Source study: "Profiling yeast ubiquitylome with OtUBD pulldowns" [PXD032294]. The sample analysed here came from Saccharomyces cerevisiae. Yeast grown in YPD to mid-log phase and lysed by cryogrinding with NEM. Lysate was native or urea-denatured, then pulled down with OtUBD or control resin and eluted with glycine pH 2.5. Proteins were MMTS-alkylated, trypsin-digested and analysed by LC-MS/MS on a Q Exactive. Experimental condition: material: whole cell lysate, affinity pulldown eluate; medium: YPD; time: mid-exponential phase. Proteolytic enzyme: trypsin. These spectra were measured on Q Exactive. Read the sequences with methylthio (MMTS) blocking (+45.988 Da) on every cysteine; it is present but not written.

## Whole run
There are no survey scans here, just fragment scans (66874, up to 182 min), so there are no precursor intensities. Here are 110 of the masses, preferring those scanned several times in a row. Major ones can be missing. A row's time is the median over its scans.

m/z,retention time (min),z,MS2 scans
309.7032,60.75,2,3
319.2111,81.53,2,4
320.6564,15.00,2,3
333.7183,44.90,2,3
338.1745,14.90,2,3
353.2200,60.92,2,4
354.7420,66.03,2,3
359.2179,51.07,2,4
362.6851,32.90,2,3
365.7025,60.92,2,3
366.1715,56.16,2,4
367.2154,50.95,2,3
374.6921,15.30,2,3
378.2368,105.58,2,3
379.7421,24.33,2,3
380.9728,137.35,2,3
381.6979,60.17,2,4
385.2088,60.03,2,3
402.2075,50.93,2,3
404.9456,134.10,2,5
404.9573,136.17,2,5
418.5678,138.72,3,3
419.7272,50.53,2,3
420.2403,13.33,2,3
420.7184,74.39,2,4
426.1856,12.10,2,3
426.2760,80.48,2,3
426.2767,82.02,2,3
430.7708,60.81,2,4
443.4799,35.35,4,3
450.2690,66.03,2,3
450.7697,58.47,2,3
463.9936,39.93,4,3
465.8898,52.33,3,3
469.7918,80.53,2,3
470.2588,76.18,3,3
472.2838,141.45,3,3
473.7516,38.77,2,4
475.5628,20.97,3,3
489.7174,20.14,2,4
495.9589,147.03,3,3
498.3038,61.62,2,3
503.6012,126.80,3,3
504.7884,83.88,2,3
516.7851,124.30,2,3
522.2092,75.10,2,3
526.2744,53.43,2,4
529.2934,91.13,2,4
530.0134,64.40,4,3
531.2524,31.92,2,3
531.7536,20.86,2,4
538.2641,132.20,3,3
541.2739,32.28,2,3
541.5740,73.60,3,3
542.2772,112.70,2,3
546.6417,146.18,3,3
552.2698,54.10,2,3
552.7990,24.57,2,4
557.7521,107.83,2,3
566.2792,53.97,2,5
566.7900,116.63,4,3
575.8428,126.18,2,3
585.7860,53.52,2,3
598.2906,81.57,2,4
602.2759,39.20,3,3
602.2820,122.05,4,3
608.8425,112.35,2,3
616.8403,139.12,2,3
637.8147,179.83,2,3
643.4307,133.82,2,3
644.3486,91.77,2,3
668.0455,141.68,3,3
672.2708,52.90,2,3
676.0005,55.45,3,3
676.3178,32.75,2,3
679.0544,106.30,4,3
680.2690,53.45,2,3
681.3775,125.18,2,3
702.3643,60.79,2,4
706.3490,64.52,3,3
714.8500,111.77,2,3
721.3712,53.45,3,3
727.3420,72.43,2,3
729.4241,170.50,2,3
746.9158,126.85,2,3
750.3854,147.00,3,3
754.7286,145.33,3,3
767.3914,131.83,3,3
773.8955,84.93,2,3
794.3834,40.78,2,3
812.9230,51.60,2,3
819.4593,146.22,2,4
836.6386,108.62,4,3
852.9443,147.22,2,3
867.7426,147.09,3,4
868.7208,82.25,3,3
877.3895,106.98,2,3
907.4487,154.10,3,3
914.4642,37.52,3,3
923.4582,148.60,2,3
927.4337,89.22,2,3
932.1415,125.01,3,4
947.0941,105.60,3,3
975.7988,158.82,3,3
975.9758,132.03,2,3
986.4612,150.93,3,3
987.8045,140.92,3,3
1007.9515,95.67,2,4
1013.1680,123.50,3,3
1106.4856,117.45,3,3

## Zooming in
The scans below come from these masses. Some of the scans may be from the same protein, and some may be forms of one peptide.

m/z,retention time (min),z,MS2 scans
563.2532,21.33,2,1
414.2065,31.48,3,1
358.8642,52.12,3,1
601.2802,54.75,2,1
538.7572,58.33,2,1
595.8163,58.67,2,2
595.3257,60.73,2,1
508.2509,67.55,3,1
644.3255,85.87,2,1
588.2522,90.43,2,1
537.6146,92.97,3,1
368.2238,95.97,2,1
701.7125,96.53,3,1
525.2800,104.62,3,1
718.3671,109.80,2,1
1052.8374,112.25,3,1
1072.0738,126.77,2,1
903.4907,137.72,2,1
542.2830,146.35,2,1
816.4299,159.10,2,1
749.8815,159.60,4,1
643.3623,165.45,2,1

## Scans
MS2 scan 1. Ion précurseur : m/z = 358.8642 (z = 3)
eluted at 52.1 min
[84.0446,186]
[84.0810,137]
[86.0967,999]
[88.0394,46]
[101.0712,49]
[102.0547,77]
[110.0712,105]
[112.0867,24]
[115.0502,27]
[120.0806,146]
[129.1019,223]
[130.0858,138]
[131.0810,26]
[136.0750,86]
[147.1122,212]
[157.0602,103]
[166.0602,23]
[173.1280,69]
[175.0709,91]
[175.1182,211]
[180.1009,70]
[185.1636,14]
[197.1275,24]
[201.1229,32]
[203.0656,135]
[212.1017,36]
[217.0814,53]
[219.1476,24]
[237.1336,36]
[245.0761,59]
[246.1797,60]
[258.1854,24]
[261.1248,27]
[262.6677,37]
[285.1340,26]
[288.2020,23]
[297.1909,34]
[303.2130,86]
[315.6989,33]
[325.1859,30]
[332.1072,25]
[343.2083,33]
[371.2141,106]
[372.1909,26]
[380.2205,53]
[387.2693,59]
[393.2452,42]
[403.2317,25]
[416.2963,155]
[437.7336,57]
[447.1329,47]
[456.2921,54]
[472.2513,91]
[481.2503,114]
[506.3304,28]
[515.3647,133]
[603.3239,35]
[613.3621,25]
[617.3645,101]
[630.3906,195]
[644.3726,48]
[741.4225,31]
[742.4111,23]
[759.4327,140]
Proposed sequence: LSDEDVLKR, probability 99%
Source protein: Replication factor C subunit 4 (RFC4, P40339)
Peak labels: y1 at 175.12, y2 at 303.21, y3 at 416.30, y4 at 515.36, y4(2+) at 258.19, y5 at 630.39, y5(2+) at 315.70, y6 at 759.43, y6(2+) at 380.22, y7(2+) at 437.73, y8(2+) at 481.25, b2 at 201.12, y5-NH3 at 613.36, y6-H2O at 741.42, y6-NH3 at 742.41, y6-H2O(2+) at 371.21, a2 at 173.13, int(SD-CO) at 175.07, int(SD) at 203.07, int(DE-CO) at 217.08, int(DE) at 245.08, int(SDE) at 332.11, int(SDED) at 447.13, imm E-H2O at 84.04, imm K-NH3 at 84.08, imm L/I at 86.10, imm D at 88.04, imm E at 102.05, imm R-NH3 at 112.09

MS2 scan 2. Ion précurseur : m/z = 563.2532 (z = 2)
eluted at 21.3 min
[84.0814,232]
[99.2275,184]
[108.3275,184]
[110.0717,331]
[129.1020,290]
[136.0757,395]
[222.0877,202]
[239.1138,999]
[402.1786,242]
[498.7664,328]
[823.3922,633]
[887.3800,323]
Proposed sequence: THYM(ox)SGGTQK, probability 60%
Source protein: Pyruvate dehydrogenase E1 component subunit beta, mitochondrial (PDB1, P32473), if the peptide is right
Peak labels: y8 at 887.38, b2 at 239.11, b3 at 402.18, y1-H2O at 129.10, y8-CH4SO at 823.39, imm K-NH3 at 84.08, imm H at 110.07, imm Y at 136.08

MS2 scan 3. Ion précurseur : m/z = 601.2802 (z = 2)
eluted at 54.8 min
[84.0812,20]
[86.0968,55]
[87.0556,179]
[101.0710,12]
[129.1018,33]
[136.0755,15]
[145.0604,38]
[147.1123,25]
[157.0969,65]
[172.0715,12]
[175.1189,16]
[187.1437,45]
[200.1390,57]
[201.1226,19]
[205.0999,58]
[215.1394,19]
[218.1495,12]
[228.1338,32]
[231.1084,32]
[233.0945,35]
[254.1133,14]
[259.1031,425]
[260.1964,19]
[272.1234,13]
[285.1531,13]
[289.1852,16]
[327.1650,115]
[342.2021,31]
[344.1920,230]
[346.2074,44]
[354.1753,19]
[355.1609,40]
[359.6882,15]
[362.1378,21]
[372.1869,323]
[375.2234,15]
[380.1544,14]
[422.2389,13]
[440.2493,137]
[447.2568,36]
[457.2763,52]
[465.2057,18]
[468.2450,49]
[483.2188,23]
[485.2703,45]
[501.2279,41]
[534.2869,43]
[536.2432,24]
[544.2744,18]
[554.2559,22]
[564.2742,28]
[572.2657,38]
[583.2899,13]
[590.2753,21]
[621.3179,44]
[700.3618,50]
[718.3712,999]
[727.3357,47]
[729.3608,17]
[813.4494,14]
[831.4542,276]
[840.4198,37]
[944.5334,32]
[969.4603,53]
Proposed sequence: TMELYSNSTR, probability 90%
Source protein: Replication factor C subunit 4 (RFC4, P40339)
Peak labels: y1 at 175.12, y5 at 564.27, y6 at 727.34, y7 at 840.42, y8 at 969.46, b2 at 233.09, b3 at 362.14, a2 at 205.10, imm L/I at 86.10, imm N at 87.06, imm Y at 136.08

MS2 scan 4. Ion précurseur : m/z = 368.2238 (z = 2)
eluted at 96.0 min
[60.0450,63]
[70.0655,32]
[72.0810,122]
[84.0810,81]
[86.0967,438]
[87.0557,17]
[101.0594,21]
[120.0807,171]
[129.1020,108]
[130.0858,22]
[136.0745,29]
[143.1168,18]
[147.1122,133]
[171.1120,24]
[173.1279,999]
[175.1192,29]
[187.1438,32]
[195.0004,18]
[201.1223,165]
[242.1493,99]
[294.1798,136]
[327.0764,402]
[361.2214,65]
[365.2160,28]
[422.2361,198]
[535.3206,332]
Proposed sequence: SLLGAFK, probability 99%
Source protein: Guanine nucleotide exchange factor subunit RGP1 (RGP1, P16664)
Peak labels: y1 at 147.11, y2 at 294.18, y3 at 365.22, y4 at 422.24, y5 at 535.32, b2 at 201.12, y1-H2O at 129.10, y1-NH3 at 130.09, a1 at 60.05, a2 at 173.13, int(LG-CO) at 143.12, int(LG) at 171.11, int(LGA) at 242.15, imm K-NH3 at 84.08, imm L/I at 86.10, imm F at 120.08

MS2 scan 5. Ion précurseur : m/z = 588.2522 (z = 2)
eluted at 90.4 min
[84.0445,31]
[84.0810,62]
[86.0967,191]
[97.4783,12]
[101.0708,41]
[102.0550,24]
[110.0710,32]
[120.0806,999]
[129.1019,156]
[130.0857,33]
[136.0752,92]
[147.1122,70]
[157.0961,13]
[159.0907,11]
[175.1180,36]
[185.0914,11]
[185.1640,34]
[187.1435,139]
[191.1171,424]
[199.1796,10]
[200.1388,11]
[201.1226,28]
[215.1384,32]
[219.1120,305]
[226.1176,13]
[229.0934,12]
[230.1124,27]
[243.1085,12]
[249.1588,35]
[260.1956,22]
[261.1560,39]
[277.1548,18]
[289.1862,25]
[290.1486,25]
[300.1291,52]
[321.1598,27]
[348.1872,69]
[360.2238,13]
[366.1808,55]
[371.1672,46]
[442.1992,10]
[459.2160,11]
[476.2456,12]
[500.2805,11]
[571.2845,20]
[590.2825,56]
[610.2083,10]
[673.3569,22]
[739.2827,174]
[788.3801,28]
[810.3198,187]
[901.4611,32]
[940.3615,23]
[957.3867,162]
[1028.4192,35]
Proposed sequence: FAFACNQSNK, probability 99%
Source protein: Replication factor C subunit 4 (RFC4, P40339)
Peak labels: y1 at 147.11, y2 at 261.16, y3 at 348.19, y4 at 476.25, y5 at 590.28, y6 at 739.28, y7 at 810.32, y8 at 957.39, y9 at 1028.42, b2 at 219.11, b3 at 366.18, y1-H2O at 129.10, y1-NH3 at 130.09, y4-NH3 at 459.22, y8-NH3 at 940.36, a2 at 191.12, int(NQ) at 243.11, int(AFA) at 290.15, imm Q-NH3 at 84.04, imm K-NH3 at 84.08, imm Q at 101.07, imm F at 120.08

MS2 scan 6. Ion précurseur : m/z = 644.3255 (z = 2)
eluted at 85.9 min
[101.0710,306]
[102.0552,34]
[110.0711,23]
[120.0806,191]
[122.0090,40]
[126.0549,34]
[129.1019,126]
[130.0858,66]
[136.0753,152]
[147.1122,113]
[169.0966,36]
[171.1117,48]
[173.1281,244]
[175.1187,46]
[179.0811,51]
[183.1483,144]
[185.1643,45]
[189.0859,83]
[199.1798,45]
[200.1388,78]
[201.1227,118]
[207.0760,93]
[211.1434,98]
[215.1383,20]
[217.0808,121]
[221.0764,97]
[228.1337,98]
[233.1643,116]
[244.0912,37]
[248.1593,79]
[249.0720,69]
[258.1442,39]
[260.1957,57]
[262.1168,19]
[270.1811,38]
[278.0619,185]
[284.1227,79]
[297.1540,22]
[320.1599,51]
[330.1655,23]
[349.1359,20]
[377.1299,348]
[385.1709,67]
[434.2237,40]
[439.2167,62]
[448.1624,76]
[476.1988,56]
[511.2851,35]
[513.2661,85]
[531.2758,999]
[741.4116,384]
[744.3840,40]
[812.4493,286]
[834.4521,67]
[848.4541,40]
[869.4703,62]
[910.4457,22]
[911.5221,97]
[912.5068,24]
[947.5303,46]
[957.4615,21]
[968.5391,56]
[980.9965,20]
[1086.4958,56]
Proposed sequence: VCQVAPIPGETK, probability 99%
Source protein: Nucleolar GTP-binding protein 2 (NOG2, P53742)
Peak labels: y1 at 147.11, y2 at 248.16, y4 at 434.22, y5 at 531.28, y7 at 741.41, y8 at 812.45, y9 at 911.52, b2 at 249.07, b3 at 377.13, b4 at 476.20, y1-H2O at 129.10, y1-NH3 at 130.09, y5-H2O at 513.27, y10-H2O(2+) at 511.29, a2 at 221.08, a3 at 349.14, int(AP) at 169.10, int(VA) at 171.11, int(PI-CO) at 183.15, int(QV-CO) at 200.14, int(PI) at 211.14, int(QV) at 228.13, int(CQ) at 278.06, int(PGE) at 284.12, int(PGET) at 385.17, imm Q at 101.07, imm E at 102.06

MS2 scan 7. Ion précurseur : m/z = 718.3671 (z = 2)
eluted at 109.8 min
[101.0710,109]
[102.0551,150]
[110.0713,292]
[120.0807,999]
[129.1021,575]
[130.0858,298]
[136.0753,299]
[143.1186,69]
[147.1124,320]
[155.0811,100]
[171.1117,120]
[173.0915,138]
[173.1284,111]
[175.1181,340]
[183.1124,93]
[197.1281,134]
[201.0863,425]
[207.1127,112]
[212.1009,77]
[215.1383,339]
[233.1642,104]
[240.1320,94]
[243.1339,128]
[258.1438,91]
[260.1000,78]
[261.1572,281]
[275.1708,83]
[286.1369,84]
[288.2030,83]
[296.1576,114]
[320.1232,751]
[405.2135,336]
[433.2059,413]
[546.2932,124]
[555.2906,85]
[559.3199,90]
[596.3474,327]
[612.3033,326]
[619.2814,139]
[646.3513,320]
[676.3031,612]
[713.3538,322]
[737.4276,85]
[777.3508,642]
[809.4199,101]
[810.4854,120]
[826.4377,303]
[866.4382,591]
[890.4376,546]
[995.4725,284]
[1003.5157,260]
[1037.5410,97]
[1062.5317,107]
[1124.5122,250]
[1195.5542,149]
Proposed sequence: GDFLIITGPNM(ox)GGK, probability 99%
Source protein: DNA mismatch repair protein MSH2 (MSH2, P25847)
Peak labels: y1 at 147.11, y3 at 261.16, y6 at 619.28, y7 at 676.30, y8 at 777.35, y9 at 890.44, y10 at 1003.52, b3 at 320.12, b4 at 433.21, b5 at 546.29, y1-H2O at 129.10, y1-NH3 at 130.09, y7-CH4SO at 612.30, y8-CH4SO at 713.35, y9-CH4SO at 826.44, a4 at 405.21, imm F at 120.08

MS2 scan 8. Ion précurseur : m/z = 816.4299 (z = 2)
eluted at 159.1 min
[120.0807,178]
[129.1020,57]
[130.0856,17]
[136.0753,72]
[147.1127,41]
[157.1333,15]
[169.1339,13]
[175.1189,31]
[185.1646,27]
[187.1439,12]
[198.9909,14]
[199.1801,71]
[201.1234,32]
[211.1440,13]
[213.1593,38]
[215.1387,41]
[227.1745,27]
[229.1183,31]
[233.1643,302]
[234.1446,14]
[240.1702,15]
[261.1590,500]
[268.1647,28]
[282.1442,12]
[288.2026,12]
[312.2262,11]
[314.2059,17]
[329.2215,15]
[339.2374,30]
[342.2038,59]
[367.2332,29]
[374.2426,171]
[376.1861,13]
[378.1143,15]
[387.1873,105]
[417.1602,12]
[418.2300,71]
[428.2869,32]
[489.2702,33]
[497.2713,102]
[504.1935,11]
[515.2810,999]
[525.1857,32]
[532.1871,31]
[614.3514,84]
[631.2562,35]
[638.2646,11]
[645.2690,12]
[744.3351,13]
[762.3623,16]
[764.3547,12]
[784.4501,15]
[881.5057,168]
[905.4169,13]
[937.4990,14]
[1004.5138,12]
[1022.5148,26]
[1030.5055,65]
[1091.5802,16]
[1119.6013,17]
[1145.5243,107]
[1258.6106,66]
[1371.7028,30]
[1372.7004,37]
Proposed sequence: IFLIDCPGIVPPSSK, probability 99%
Source protein: Nucleolar GTP-binding protein 2 (NOG2, P53742)
Peak labels: y1 at 147.11, y2 at 234.14, y4 at 418.23, y5 at 515.28, y6 at 614.35, y8 at 784.45, y9 at 881.51, y10 at 1030.51, y11 at 1145.52, y12 at 1258.61, y13 at 1371.70, b2 at 261.16, b3 at 374.24, b8 at 905.42, y1-H2O at 129.10, y1-NH3 at 130.09, y5-H2O at 497.27, a2 at 233.16, int(IV-CO) at 185.16, int(LI-CO) at 199.18, int(ID-CO) at 201.12, int(IV) at 213.16, int(LI) at 227.17, int(ID) at 229.12, int(PGI) at 268.16, int(PPS) at 282.14, int(LID) at 342.20, int(PGIV) at 367.23, int(IDC) at 378.11, int(CPGI) at 417.16, int(FLID) at 489.27, imm F at 120.08, y13 iso1 at 1372.70

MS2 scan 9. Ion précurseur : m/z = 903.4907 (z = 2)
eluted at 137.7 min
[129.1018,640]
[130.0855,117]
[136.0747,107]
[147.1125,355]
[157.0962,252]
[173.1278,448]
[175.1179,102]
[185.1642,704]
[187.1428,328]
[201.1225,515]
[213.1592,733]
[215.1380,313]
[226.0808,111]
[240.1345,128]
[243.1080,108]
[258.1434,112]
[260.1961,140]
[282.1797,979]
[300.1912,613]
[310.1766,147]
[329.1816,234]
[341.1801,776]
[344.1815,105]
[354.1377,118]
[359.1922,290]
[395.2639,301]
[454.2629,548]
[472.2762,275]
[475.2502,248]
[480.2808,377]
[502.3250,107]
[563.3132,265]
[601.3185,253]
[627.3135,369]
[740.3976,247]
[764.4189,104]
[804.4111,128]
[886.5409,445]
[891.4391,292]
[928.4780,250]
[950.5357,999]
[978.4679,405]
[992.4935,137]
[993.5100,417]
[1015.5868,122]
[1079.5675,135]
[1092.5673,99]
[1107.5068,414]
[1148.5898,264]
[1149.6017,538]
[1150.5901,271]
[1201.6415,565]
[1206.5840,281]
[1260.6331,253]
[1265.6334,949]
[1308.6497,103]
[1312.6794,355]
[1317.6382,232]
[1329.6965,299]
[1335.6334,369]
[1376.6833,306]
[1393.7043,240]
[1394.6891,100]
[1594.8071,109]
Proposed sequence: VISIQGEEPLIM(ox)GLYK, probability 99%
Source protein: Protein SDS24 (SDS24, P38314)
Peak labels: y1 at 147.11, y2 at 310.18, y4 at 480.28, y5 at 627.31, y6 at 740.40, y8 at 950.54, y9 at 1079.57, y11 at 1265.63, y12 at 1393.70, b2 at 213.16, b3 at 300.19, y1-H2O at 129.10, y1-NH3 at 130.09, y5-CH4SO at 563.31, y8-CH4SO at 886.54, y9-CH4SO at 1015.59, y11-CH4SO at 1201.64, y12-CH4SO at 1329.70, y12-NH3 at 1376.68, b3-H2O at 282.18, b4-H2O at 395.26, a2 at 185.16, int(SIQ) at 329.18, imm Y at 136.07

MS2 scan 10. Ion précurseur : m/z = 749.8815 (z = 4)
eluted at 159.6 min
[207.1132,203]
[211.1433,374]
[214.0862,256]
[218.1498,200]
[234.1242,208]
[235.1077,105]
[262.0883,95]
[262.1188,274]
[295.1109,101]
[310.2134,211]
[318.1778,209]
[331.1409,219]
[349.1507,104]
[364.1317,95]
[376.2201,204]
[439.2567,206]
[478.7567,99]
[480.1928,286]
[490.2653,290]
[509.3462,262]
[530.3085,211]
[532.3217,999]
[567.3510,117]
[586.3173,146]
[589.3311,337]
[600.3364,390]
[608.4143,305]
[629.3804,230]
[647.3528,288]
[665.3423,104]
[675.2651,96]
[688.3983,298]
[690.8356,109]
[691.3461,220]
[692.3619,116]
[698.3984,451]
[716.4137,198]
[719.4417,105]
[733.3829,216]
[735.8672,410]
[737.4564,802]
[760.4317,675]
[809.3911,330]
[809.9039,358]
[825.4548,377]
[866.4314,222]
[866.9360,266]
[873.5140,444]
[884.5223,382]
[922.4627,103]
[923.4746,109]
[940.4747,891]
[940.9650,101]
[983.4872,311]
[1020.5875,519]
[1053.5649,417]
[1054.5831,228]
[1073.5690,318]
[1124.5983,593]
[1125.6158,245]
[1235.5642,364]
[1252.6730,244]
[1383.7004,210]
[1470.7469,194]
Proposed sequence: GLKPIVEFM(ox)SFNFSMQAIDHVVNSAAK, probability 99%
Source protein: Pyruvate dehydrogenase E1 component subunit beta, mitochondrial (PDB1, P32473)
Peak labels: y2 at 218.15, y4 at 376.22, y5 at 490.27, y6 at 589.33, y7 at 688.40, y8 at 825.45, y9 at 940.47, y10 at 1053.56, y11 at 1124.60, y12 at 1252.67, y13 at 1383.70, y13(2+) at 692.36, y14 at 1470.75, y14(2+) at 735.87, y15(2+) at 809.39, y16(2+) at 866.43, y18(2+) at 983.49, b5 at 509.35, b6 at 608.41, b7 at 737.46, b8 at 884.52, y9-H2O at 922.46, y9-NH3 at 923.47, y22-H2O(2+) at 1235.56, b7-H2O at 719.44, int(SF-CO) at 207.11, int(PI) at 211.14, int(FN-CO) at 234.12, int(SF) at 235.11, int(FN) at 262.12, int(FM(ox)) at 295.11, int(PIV) at 310.21, int(MQA) at 331.14, int(SFN) at 349.15, int(PIVE) at 439.26, y16(2+) iso1 at 866.94
Probably mixed in: AFNM(ox)FILDPIFR, 2+, precursor 750.39. Ions: b4 at 480.19, y4 at 532.32, y5 at 647.35, y6 at 760.43, y7 at 873.51, y8 at 1020.59

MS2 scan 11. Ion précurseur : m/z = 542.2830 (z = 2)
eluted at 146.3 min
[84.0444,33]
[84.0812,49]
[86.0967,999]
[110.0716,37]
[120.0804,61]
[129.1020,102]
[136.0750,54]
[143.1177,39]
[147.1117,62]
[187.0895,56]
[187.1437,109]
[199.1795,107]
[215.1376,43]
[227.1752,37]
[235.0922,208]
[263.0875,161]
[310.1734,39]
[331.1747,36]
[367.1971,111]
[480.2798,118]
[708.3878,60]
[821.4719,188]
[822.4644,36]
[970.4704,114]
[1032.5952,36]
Proposed sequence: LCLLDLGYK, probability 99%
Source protein: DNA mismatch repair protein MSH2 (MSH2, P25847)
Peak labels: y1 at 147.11, y2 at 310.17, y3 at 367.20, y4 at 480.28, y6 at 708.39, y7 at 821.47, y8 at 970.47, b2 at 263.09, y1-H2O at 129.10, a2 at 235.09, int(LL-CO) at 199.18, int(LL) at 227.18, imm K-NH3 at 84.08, imm L/I at 86.10, imm Y at 136.08

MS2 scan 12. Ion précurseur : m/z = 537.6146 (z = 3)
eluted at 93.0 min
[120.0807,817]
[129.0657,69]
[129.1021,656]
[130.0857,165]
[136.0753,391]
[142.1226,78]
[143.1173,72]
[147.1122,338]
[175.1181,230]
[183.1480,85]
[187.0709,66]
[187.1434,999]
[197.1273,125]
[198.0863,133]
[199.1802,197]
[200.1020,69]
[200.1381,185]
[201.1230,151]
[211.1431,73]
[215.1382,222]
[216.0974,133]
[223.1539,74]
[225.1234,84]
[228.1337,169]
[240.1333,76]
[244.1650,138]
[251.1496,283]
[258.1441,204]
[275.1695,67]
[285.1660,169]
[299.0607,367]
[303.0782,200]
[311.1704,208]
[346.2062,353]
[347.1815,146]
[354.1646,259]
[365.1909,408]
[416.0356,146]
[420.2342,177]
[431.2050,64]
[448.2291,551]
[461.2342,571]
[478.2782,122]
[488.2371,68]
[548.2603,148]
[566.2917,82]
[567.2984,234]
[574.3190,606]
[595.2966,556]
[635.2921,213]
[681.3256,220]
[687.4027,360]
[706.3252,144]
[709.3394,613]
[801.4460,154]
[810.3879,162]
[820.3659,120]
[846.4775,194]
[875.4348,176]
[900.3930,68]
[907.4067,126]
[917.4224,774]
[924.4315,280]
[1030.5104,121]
Proposed sequence: RQYFNTNLLDAQK, probability 99%
Source protein: mRNA 3'-end-processing protein RNA14 (RNA14, P25298)
Peak labels: y1 at 147.11, y2 at 275.17, y3 at 346.21, y4 at 461.23, y5 at 574.32, y6 at 687.40, y7 at 801.45, b2 at 285.17, b3 at 448.23, b4 at 595.30, b5 at 709.34, b6 at 810.39, b7 at 924.43, y1-H2O at 129.10, y1-NH3 at 130.09, y2-NH3 at 258.14, b3-NH3 at 431.21, b7-NH3 at 907.41, a3 at 420.23, a4 at 567.30, int(DA) at 187.07, int(NT-H2O) at 198.09, int(AQ) at 200.10, int(NL-CO) at 200.14, int(NT) at 216.10, int(NL) at 228.13, imm F at 120.08, imm Y at 136.08

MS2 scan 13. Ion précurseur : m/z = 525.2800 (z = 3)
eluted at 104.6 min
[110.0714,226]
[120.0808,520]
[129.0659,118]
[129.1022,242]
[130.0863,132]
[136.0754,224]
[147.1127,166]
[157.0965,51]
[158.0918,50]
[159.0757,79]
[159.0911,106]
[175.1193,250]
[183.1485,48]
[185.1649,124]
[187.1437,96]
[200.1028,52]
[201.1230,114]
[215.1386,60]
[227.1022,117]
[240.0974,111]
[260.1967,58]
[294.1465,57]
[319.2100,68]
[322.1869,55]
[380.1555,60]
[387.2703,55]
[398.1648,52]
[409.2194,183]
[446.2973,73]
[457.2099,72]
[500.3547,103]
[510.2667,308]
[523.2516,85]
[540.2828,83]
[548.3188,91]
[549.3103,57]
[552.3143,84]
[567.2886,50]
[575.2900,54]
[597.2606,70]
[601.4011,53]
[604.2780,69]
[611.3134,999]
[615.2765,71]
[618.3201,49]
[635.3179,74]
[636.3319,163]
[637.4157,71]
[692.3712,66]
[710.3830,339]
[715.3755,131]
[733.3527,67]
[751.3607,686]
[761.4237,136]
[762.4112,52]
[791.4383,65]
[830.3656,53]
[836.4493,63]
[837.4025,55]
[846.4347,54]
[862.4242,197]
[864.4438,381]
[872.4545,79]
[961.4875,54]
Proposed sequence: KGYSSIDIVTTSFR, probability 99%
Source protein: Replication factor C subunit 4 (RFC4, P40339)
Peak labels: y1 at 175.12, y2 at 322.19, y3 at 409.22, y4 at 510.27, y5 at 611.31, y6 at 710.38, b5 at 523.25, b6 at 636.33, b7 at 751.36, b8 at 864.44, y1-NH3 at 158.09, y6-H2O at 692.37, b6-H2O at 618.32, b7-H2O at 733.35, b8-H2O at 846.43, a8 at 836.45, int(SI) at 201.12, imm F at 120.08, imm Y at 136.08

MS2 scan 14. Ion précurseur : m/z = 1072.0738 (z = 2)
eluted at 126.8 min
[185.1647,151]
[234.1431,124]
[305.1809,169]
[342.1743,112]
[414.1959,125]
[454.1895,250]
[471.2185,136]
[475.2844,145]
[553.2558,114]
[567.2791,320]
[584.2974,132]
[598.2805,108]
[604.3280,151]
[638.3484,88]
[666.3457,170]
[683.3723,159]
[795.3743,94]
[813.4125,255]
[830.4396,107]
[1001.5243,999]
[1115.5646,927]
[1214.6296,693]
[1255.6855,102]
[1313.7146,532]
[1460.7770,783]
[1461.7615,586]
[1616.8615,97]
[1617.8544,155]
Proposed sequence: IVENAGVFVVNPSNVEAVASK, probability 99%
Source protein: Transcription elongation factor SPT5 (SPT5, P27692)
Peak labels: y2 at 234.14, y3 at 305.18, y5 at 475.28, y6 at 604.33, y10 at 1001.52, y11 at 1115.56, y12 at 1214.63, y13 at 1313.71, y14 at 1460.78, y16 at 1616.86, b6 at 584.30, b7 at 683.37, b8 at 830.44, b6-NH3 at 567.28, b7-NH3 at 666.35, b8-NH3 at 813.41, a2 at 185.16, int(NAGV) at 342.17, int(VENA) at 414.20, int(PSNVEA) at 598.28, y16 iso1 at 1617.85

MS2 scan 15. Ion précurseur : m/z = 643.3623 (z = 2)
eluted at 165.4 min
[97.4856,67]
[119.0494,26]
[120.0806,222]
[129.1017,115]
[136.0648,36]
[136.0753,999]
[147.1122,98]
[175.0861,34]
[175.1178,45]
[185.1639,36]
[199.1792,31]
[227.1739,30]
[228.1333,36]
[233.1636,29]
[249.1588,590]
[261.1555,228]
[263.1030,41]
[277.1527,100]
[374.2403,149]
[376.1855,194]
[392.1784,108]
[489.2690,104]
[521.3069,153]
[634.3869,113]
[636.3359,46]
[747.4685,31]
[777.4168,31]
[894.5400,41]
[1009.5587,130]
Proposed sequence: YLDFLIFLNK, probability 99%
Source protein: mRNA 3'-end-processing protein RNA14 (RNA14, P25298)
Peak labels: y1 at 147.11, y2 at 261.16, y3 at 374.24, y4 at 521.31, y5 at 634.39, y6 at 747.47, y7 at 894.54, y8 at 1009.56, b2 at 277.15, b3 at 392.18, y1-H2O at 129.10, a2 at 249.16, int(LI-CO) at 199.18, int(LI) at 227.17, int(LN) at 228.13, int(DF) at 263.10, int(LDF) at 376.19, int(LDFL) at 489.27, imm F at 120.08, imm Y at 136.08

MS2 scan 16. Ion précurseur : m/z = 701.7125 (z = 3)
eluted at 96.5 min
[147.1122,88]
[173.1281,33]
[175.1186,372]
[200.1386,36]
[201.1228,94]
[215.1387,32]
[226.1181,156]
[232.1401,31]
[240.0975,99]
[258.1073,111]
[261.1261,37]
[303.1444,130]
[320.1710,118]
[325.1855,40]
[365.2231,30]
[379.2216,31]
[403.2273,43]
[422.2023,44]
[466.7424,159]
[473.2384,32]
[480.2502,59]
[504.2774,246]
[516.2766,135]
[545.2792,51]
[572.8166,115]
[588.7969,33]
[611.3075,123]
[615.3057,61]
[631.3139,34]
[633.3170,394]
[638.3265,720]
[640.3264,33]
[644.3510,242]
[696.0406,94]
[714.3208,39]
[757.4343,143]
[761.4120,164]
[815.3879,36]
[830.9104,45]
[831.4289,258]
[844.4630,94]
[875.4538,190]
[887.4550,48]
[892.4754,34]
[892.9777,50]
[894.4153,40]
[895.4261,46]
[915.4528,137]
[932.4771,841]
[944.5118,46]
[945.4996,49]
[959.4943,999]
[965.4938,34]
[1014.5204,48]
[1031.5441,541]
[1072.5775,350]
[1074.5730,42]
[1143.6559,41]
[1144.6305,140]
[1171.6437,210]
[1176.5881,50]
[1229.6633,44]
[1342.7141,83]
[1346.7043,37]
Proposed sequence: YRPQVLSDIVGNKETIDR, probability 99%
Source protein: Replication factor C subunit 4 (RFC4, P40339)
Peak labels: y1 at 175.12, y3 at 403.23, y4 at 504.28, y5 at 633.32, y6 at 761.41, y7 at 875.45, y8 at 932.48, y8(2+) at 466.74, y9 at 1031.54, y9(2+) at 516.28, y10 at 1144.63, y10(2+) at 572.82, y16(2+) at 892.48, b2 at 320.17, b4 at 545.28, b5 at 644.35, b6 at 757.43, b6(2+) at 379.22, b7 at 844.46, b8 at 959.49, b8(2+) at 480.25, b9 at 1072.58, b10 at 1171.64, b12 at 1342.71, y5-H2O at 615.31, y8-NH3 at 915.45, y9-NH3 at 1014.52, b2-NH3 at 303.14, a10 at 1143.66, prec-NH3(3+) at 696.04, int(LS-CO) at 173.13, int(LS) at 201.12, int(TI) at 215.14, int(PQ) at 226.12, int(PQV) at 325.19, int(PQVLSD) at 640.33, y16(2+) iso1 at 892.98

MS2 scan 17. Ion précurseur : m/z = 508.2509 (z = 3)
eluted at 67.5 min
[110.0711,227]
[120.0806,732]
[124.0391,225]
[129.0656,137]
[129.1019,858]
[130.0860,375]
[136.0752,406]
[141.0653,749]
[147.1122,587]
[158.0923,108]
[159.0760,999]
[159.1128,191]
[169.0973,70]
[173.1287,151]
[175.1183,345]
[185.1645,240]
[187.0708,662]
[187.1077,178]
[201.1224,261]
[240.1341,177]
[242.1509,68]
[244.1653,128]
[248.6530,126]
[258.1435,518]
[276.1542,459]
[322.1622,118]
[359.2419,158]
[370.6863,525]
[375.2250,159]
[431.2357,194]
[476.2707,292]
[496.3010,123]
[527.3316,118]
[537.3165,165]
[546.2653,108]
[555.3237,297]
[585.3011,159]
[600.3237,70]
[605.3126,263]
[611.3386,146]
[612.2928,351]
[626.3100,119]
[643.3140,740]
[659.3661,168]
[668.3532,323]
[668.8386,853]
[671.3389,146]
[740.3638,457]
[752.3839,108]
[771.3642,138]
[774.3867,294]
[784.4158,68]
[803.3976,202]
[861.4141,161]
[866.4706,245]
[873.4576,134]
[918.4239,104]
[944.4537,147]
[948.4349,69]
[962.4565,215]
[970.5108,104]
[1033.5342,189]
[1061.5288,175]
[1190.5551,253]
Proposed sequence: GELARDEFETVEK, probability 99%
Source protein: mRNA 3'-end-processing protein RNA14 (RNA14, P25298)
Peak labels: y1 at 147.11, y2 at 276.15, y3 at 375.23, y4 at 476.27, y5 at 605.31, y6 at 752.38, y10(2+) at 612.29, y11(2+) at 668.84, b2 at 187.07, b7 at 771.36, b8 at 918.42, y1-H2O at 129.10, y1-NH3 at 130.09, y2-H2O at 258.14, a2 at 159.08, imm F at 120.08

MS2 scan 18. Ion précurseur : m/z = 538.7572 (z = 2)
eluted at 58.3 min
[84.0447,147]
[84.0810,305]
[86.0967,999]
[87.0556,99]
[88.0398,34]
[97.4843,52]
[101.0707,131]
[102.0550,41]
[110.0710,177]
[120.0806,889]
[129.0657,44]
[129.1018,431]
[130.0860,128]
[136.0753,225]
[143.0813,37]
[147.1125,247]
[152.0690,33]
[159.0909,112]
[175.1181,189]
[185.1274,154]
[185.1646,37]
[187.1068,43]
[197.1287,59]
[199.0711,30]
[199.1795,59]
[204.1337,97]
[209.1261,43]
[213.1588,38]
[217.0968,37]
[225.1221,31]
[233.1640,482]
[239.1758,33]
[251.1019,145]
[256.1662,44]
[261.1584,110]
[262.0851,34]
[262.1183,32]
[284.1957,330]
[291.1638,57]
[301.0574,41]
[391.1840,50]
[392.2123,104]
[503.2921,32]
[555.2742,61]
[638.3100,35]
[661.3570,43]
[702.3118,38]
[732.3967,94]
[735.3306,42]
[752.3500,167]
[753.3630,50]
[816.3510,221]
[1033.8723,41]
Proposed sequence: FLNM(ox)YTSGK, probability 99%
Source protein: Nucleolar GTP-binding protein 2 (NOG2, P53742)
Peak labels: y1 at 147.11, y2 at 204.13, y3 at 291.16, y4 at 392.21, y5 at 555.27, y6 at 702.31, y7 at 816.35, b2 at 261.16, y1-H2O at 129.10, y1-NH3 at 130.09, y2-NH3 at 187.11, y6-CH4SO at 638.31, y7-CH4SO at 752.35, a2 at 233.16, int(NM(ox)) at 262.09, imm K-NH3 at 84.08, imm L/I at 86.10, imm N at 87.06, imm F at 120.08, imm Y at 136.08

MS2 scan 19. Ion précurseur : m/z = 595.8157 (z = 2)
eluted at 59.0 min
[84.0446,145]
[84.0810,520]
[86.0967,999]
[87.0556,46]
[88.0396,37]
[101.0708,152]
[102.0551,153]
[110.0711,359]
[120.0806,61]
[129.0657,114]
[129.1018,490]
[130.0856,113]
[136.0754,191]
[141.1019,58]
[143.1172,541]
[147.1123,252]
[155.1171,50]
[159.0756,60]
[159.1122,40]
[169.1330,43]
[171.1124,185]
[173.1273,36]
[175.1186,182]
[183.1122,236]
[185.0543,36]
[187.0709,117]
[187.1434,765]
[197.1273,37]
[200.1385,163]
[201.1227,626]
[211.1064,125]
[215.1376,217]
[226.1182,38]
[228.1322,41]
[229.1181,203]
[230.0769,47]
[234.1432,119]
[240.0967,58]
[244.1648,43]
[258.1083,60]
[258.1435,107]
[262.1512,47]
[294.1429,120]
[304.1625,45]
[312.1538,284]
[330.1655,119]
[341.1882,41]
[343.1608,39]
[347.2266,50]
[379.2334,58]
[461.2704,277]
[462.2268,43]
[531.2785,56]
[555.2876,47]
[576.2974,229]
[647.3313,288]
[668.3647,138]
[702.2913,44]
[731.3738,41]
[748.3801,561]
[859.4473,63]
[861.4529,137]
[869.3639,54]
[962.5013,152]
Proposed sequence: EVTITAN(deam)NLSK, probability 95%
Source protein: Transcription elongation factor SPT5 (SPT5, P27692)
Peak labels: y1 at 147.11, y2 at 234.14, y3 at 347.23, y4 at 461.27, y5 at 576.30, y6 at 647.33, y7 at 748.38, y8 at 861.45, y9 at 962.50, b2 at 229.12, b3 at 330.17, y1-H2O at 129.10, y1-NH3 at 130.09, b2-H2O at 211.11, b3-H2O at 312.15, a1 at 102.06, a2 at 201.12, int(AN(deam)-CO) at 159.08, int(AN(deam)) at 187.07, int(TI-CO) at 187.14, int(TI-H2O) at 197.13, int(NL-CO) at 200.14, int(TI) at 215.14, int(NL) at 228.13, int(N(deam)N) at 230.08, int(N(deam)NL) at 343.16, imm E-H2O at 84.04, imm K-NH3 at 84.08, imm L/I at 86.10, imm N at 87.06

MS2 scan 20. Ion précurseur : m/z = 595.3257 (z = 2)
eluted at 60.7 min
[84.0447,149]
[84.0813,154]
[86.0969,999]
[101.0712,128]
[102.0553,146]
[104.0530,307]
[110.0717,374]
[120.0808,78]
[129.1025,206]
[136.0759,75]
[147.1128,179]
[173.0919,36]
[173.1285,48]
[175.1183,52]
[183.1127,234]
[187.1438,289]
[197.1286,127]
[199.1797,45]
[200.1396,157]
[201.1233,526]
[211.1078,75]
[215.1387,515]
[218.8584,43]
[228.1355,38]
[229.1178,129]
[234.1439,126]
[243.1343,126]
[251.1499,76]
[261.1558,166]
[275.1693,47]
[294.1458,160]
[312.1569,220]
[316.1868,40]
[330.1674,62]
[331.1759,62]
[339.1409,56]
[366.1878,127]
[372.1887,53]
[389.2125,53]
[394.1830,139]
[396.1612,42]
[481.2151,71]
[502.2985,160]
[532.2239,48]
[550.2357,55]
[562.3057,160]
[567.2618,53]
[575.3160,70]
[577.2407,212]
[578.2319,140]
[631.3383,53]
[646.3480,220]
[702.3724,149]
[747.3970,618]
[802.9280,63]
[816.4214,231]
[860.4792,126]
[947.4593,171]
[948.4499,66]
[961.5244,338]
Compared with scan 19, this peptide measures about 0.98 Da lighter. The peaks in common include scan 19's b2, b3, y1 and y2. Moved by the same mass: that scan's y5 to 575.32, y6 to 646.35, y7 to 747.40, y8 to 860.48, y9 to 961.52.
Proposed sequence: EVTITANNLSK, probability 99%
Source protein: Transcription elongation factor SPT5 (SPT5, P27692)
Peak labels: y1 at 147.11, y2 at 234.14, y5 at 575.32, y6 at 646.35, y7 at 747.40, y8 at 860.48, y9 at 961.52, b2 at 229.12, b3 at 330.17, y1-H2O at 129.10, b2-H2O at 211.11, b3-H2O at 312.16, a1 at 102.06, a2 at 201.12, int(TIT) at 316.19, imm E-H2O at 84.04, imm K-NH3 at 84.08, imm L/I at 86.10

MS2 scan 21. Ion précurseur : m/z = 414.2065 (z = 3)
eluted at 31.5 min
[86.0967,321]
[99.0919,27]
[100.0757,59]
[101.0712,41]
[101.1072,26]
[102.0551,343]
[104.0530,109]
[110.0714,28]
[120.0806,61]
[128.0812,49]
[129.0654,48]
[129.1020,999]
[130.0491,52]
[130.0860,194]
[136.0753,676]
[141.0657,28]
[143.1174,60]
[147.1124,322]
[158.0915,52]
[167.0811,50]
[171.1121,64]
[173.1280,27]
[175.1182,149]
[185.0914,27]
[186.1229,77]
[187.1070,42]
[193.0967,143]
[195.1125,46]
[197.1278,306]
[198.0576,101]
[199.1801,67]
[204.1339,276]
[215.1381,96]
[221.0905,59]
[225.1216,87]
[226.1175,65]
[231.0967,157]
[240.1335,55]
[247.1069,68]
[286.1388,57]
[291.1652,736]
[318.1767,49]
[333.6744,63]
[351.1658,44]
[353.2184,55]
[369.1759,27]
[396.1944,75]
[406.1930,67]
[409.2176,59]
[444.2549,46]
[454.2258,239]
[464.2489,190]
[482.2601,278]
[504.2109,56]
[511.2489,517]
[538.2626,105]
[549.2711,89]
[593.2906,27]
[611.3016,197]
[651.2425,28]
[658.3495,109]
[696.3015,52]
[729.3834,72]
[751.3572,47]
Proposed sequence: ELKEETGYSGK, probability 99%
Source protein: ADP-ribose pyrophosphatase (YSA1, Q01976)
Peak labels: y1 at 147.11, y2 at 204.13, y3 at 291.17, y4 at 454.23, y5 at 511.25, y1-H2O at 129.10, y1-NH3 at 130.09, y2-H2O at 186.12, y2-NH3 at 187.11, b2-H2O at 225.12, b3-H2O at 353.22, b4-H2O at 482.26, b5-H2O at 611.30, a1 at 102.06, a2 at 215.14, int(GY-CO) at 193.10, int(GY) at 221.09, int(ET) at 231.10, imm L/I at 86.10, imm K at 101.11, imm Y at 136.08

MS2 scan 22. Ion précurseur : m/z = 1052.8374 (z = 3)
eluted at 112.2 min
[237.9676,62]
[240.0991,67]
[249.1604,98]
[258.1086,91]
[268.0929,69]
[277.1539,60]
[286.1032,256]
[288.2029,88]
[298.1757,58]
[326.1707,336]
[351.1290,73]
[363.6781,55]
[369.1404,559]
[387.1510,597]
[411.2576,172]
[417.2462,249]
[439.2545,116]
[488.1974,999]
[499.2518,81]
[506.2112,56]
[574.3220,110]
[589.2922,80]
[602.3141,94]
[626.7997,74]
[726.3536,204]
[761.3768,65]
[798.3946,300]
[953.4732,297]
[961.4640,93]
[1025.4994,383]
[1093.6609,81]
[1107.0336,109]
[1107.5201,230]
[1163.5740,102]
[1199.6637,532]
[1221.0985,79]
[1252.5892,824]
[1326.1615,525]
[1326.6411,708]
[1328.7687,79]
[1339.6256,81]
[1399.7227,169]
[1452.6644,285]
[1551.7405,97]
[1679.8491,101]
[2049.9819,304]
Proposed sequence: (ac)-SSSTTPDLLYPSADKVAEPSDNIHGDELR, probability 90%
Source protein: mRNA 3'-end-processing protein RNA14 (RNA14, P25298)
Peak labels: y2 at 288.20, y3 at 417.25, y5 at 589.29, y6 at 726.35, y6(2+) at 363.68, y8 at 953.47, y11 at 1252.59, y11(2+) at 626.80, y13 at 1452.66, y14 at 1551.74, y15 at 1679.85, y19 at 2049.98, y19(2+) at 1025.50, y20(2+) at 1107.03, y21(2+) at 1163.57, y24(2+) at 1326.16, b5 at 506.21, b10 at 1107.52, b3-H2O at 286.10, b4-H2O at 387.15, b5-H2O at 488.20, int(LY-CO) at 249.16, int(LY) at 277.15, int(PDL) at 326.17, int(PDLL) at 439.25, int(PSADK) at 499.25, int(PDLLY) at 602.31

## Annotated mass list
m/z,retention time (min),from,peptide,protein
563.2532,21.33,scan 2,THYM(ox)SGGTQK (uncertain),"PDB1, if the peptide is right"
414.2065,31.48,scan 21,ELKEETGYSGK,YSA1
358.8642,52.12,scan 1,LSDEDVLKR,RFC4
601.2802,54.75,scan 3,TMELYSNSTR,RFC4
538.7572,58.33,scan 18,FLNM(ox)YTSGK,NOG2
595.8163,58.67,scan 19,EVTITAN(deam)NLSK,SPT5
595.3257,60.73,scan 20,EVTITANNLSK,SPT5
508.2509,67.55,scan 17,GELARDEFETVEK,RNA14
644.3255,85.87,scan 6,VCQVAPIPGETK,NOG2
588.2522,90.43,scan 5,FAFACNQSNK,RFC4
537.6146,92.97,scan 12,RQYFNTNLLDAQK,RNA14
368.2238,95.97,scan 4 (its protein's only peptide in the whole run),SLLGAFK,RGP1 (rests on one peptide)
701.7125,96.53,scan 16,YRPQVLSDIVGNKETIDR,RFC4
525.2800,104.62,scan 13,KGYSSIDIVTTSFR,RFC4
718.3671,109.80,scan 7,GDFLIITGPNM(ox)GGK,MSH2
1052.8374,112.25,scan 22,(ac)-SSSTTPDLLYPSADKVAEPSDNIHGDELR,RNA14
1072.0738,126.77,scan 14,IVENAGVFVVNPSNVEAVASK,SPT5
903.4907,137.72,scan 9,VISIQGEEPLIM(ox)GLYK,SDS24
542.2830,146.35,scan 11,LCLLDLGYK,MSH2
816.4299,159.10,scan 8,IFLIDCPGIVPPSSK,NOG2
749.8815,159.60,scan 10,GLKPIVEFM(ox)SFNFSMQAIDHVVNSAAK,PDB1
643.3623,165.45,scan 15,YLDFLIFLNK,RNA14

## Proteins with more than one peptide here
- Scans 1, 3, 5, 13 and 16: 5 peptides of Replication factor C subunit 4 (RFC4, P40339). These scans cover residues 15-32, 130-149, 166-174 and 259-272 of its 323 residues.
- Scans 6, 8 and 18: 3 peptides of Nucleolar GTP-binding protein 2 (NOG2, P53742). These scans cover residues 38-46, 340-351 and 362-376 of its 486 residues.
- Scans 7 and 11: 2 peptides of DNA mismatch repair protein MSH2 (MSH2, P25847). These scans cover residues 97-105 and 681-694 of its 964 residues.
- Scans 12, 15, 17 and 22: 4 peptides of mRNA 3'-end-processing protein RNA14 (RNA14, P25298). These scans cover residues 2-30, 85-97, 489-498 and 645-657 of its 677 residues.
- Scans 14, 19 and 20: 2 peptides of Transcription elongation factor SPT5 (SPT5, P27692). These scans cover residues 622-632 and 738-758 of its 1063 residues.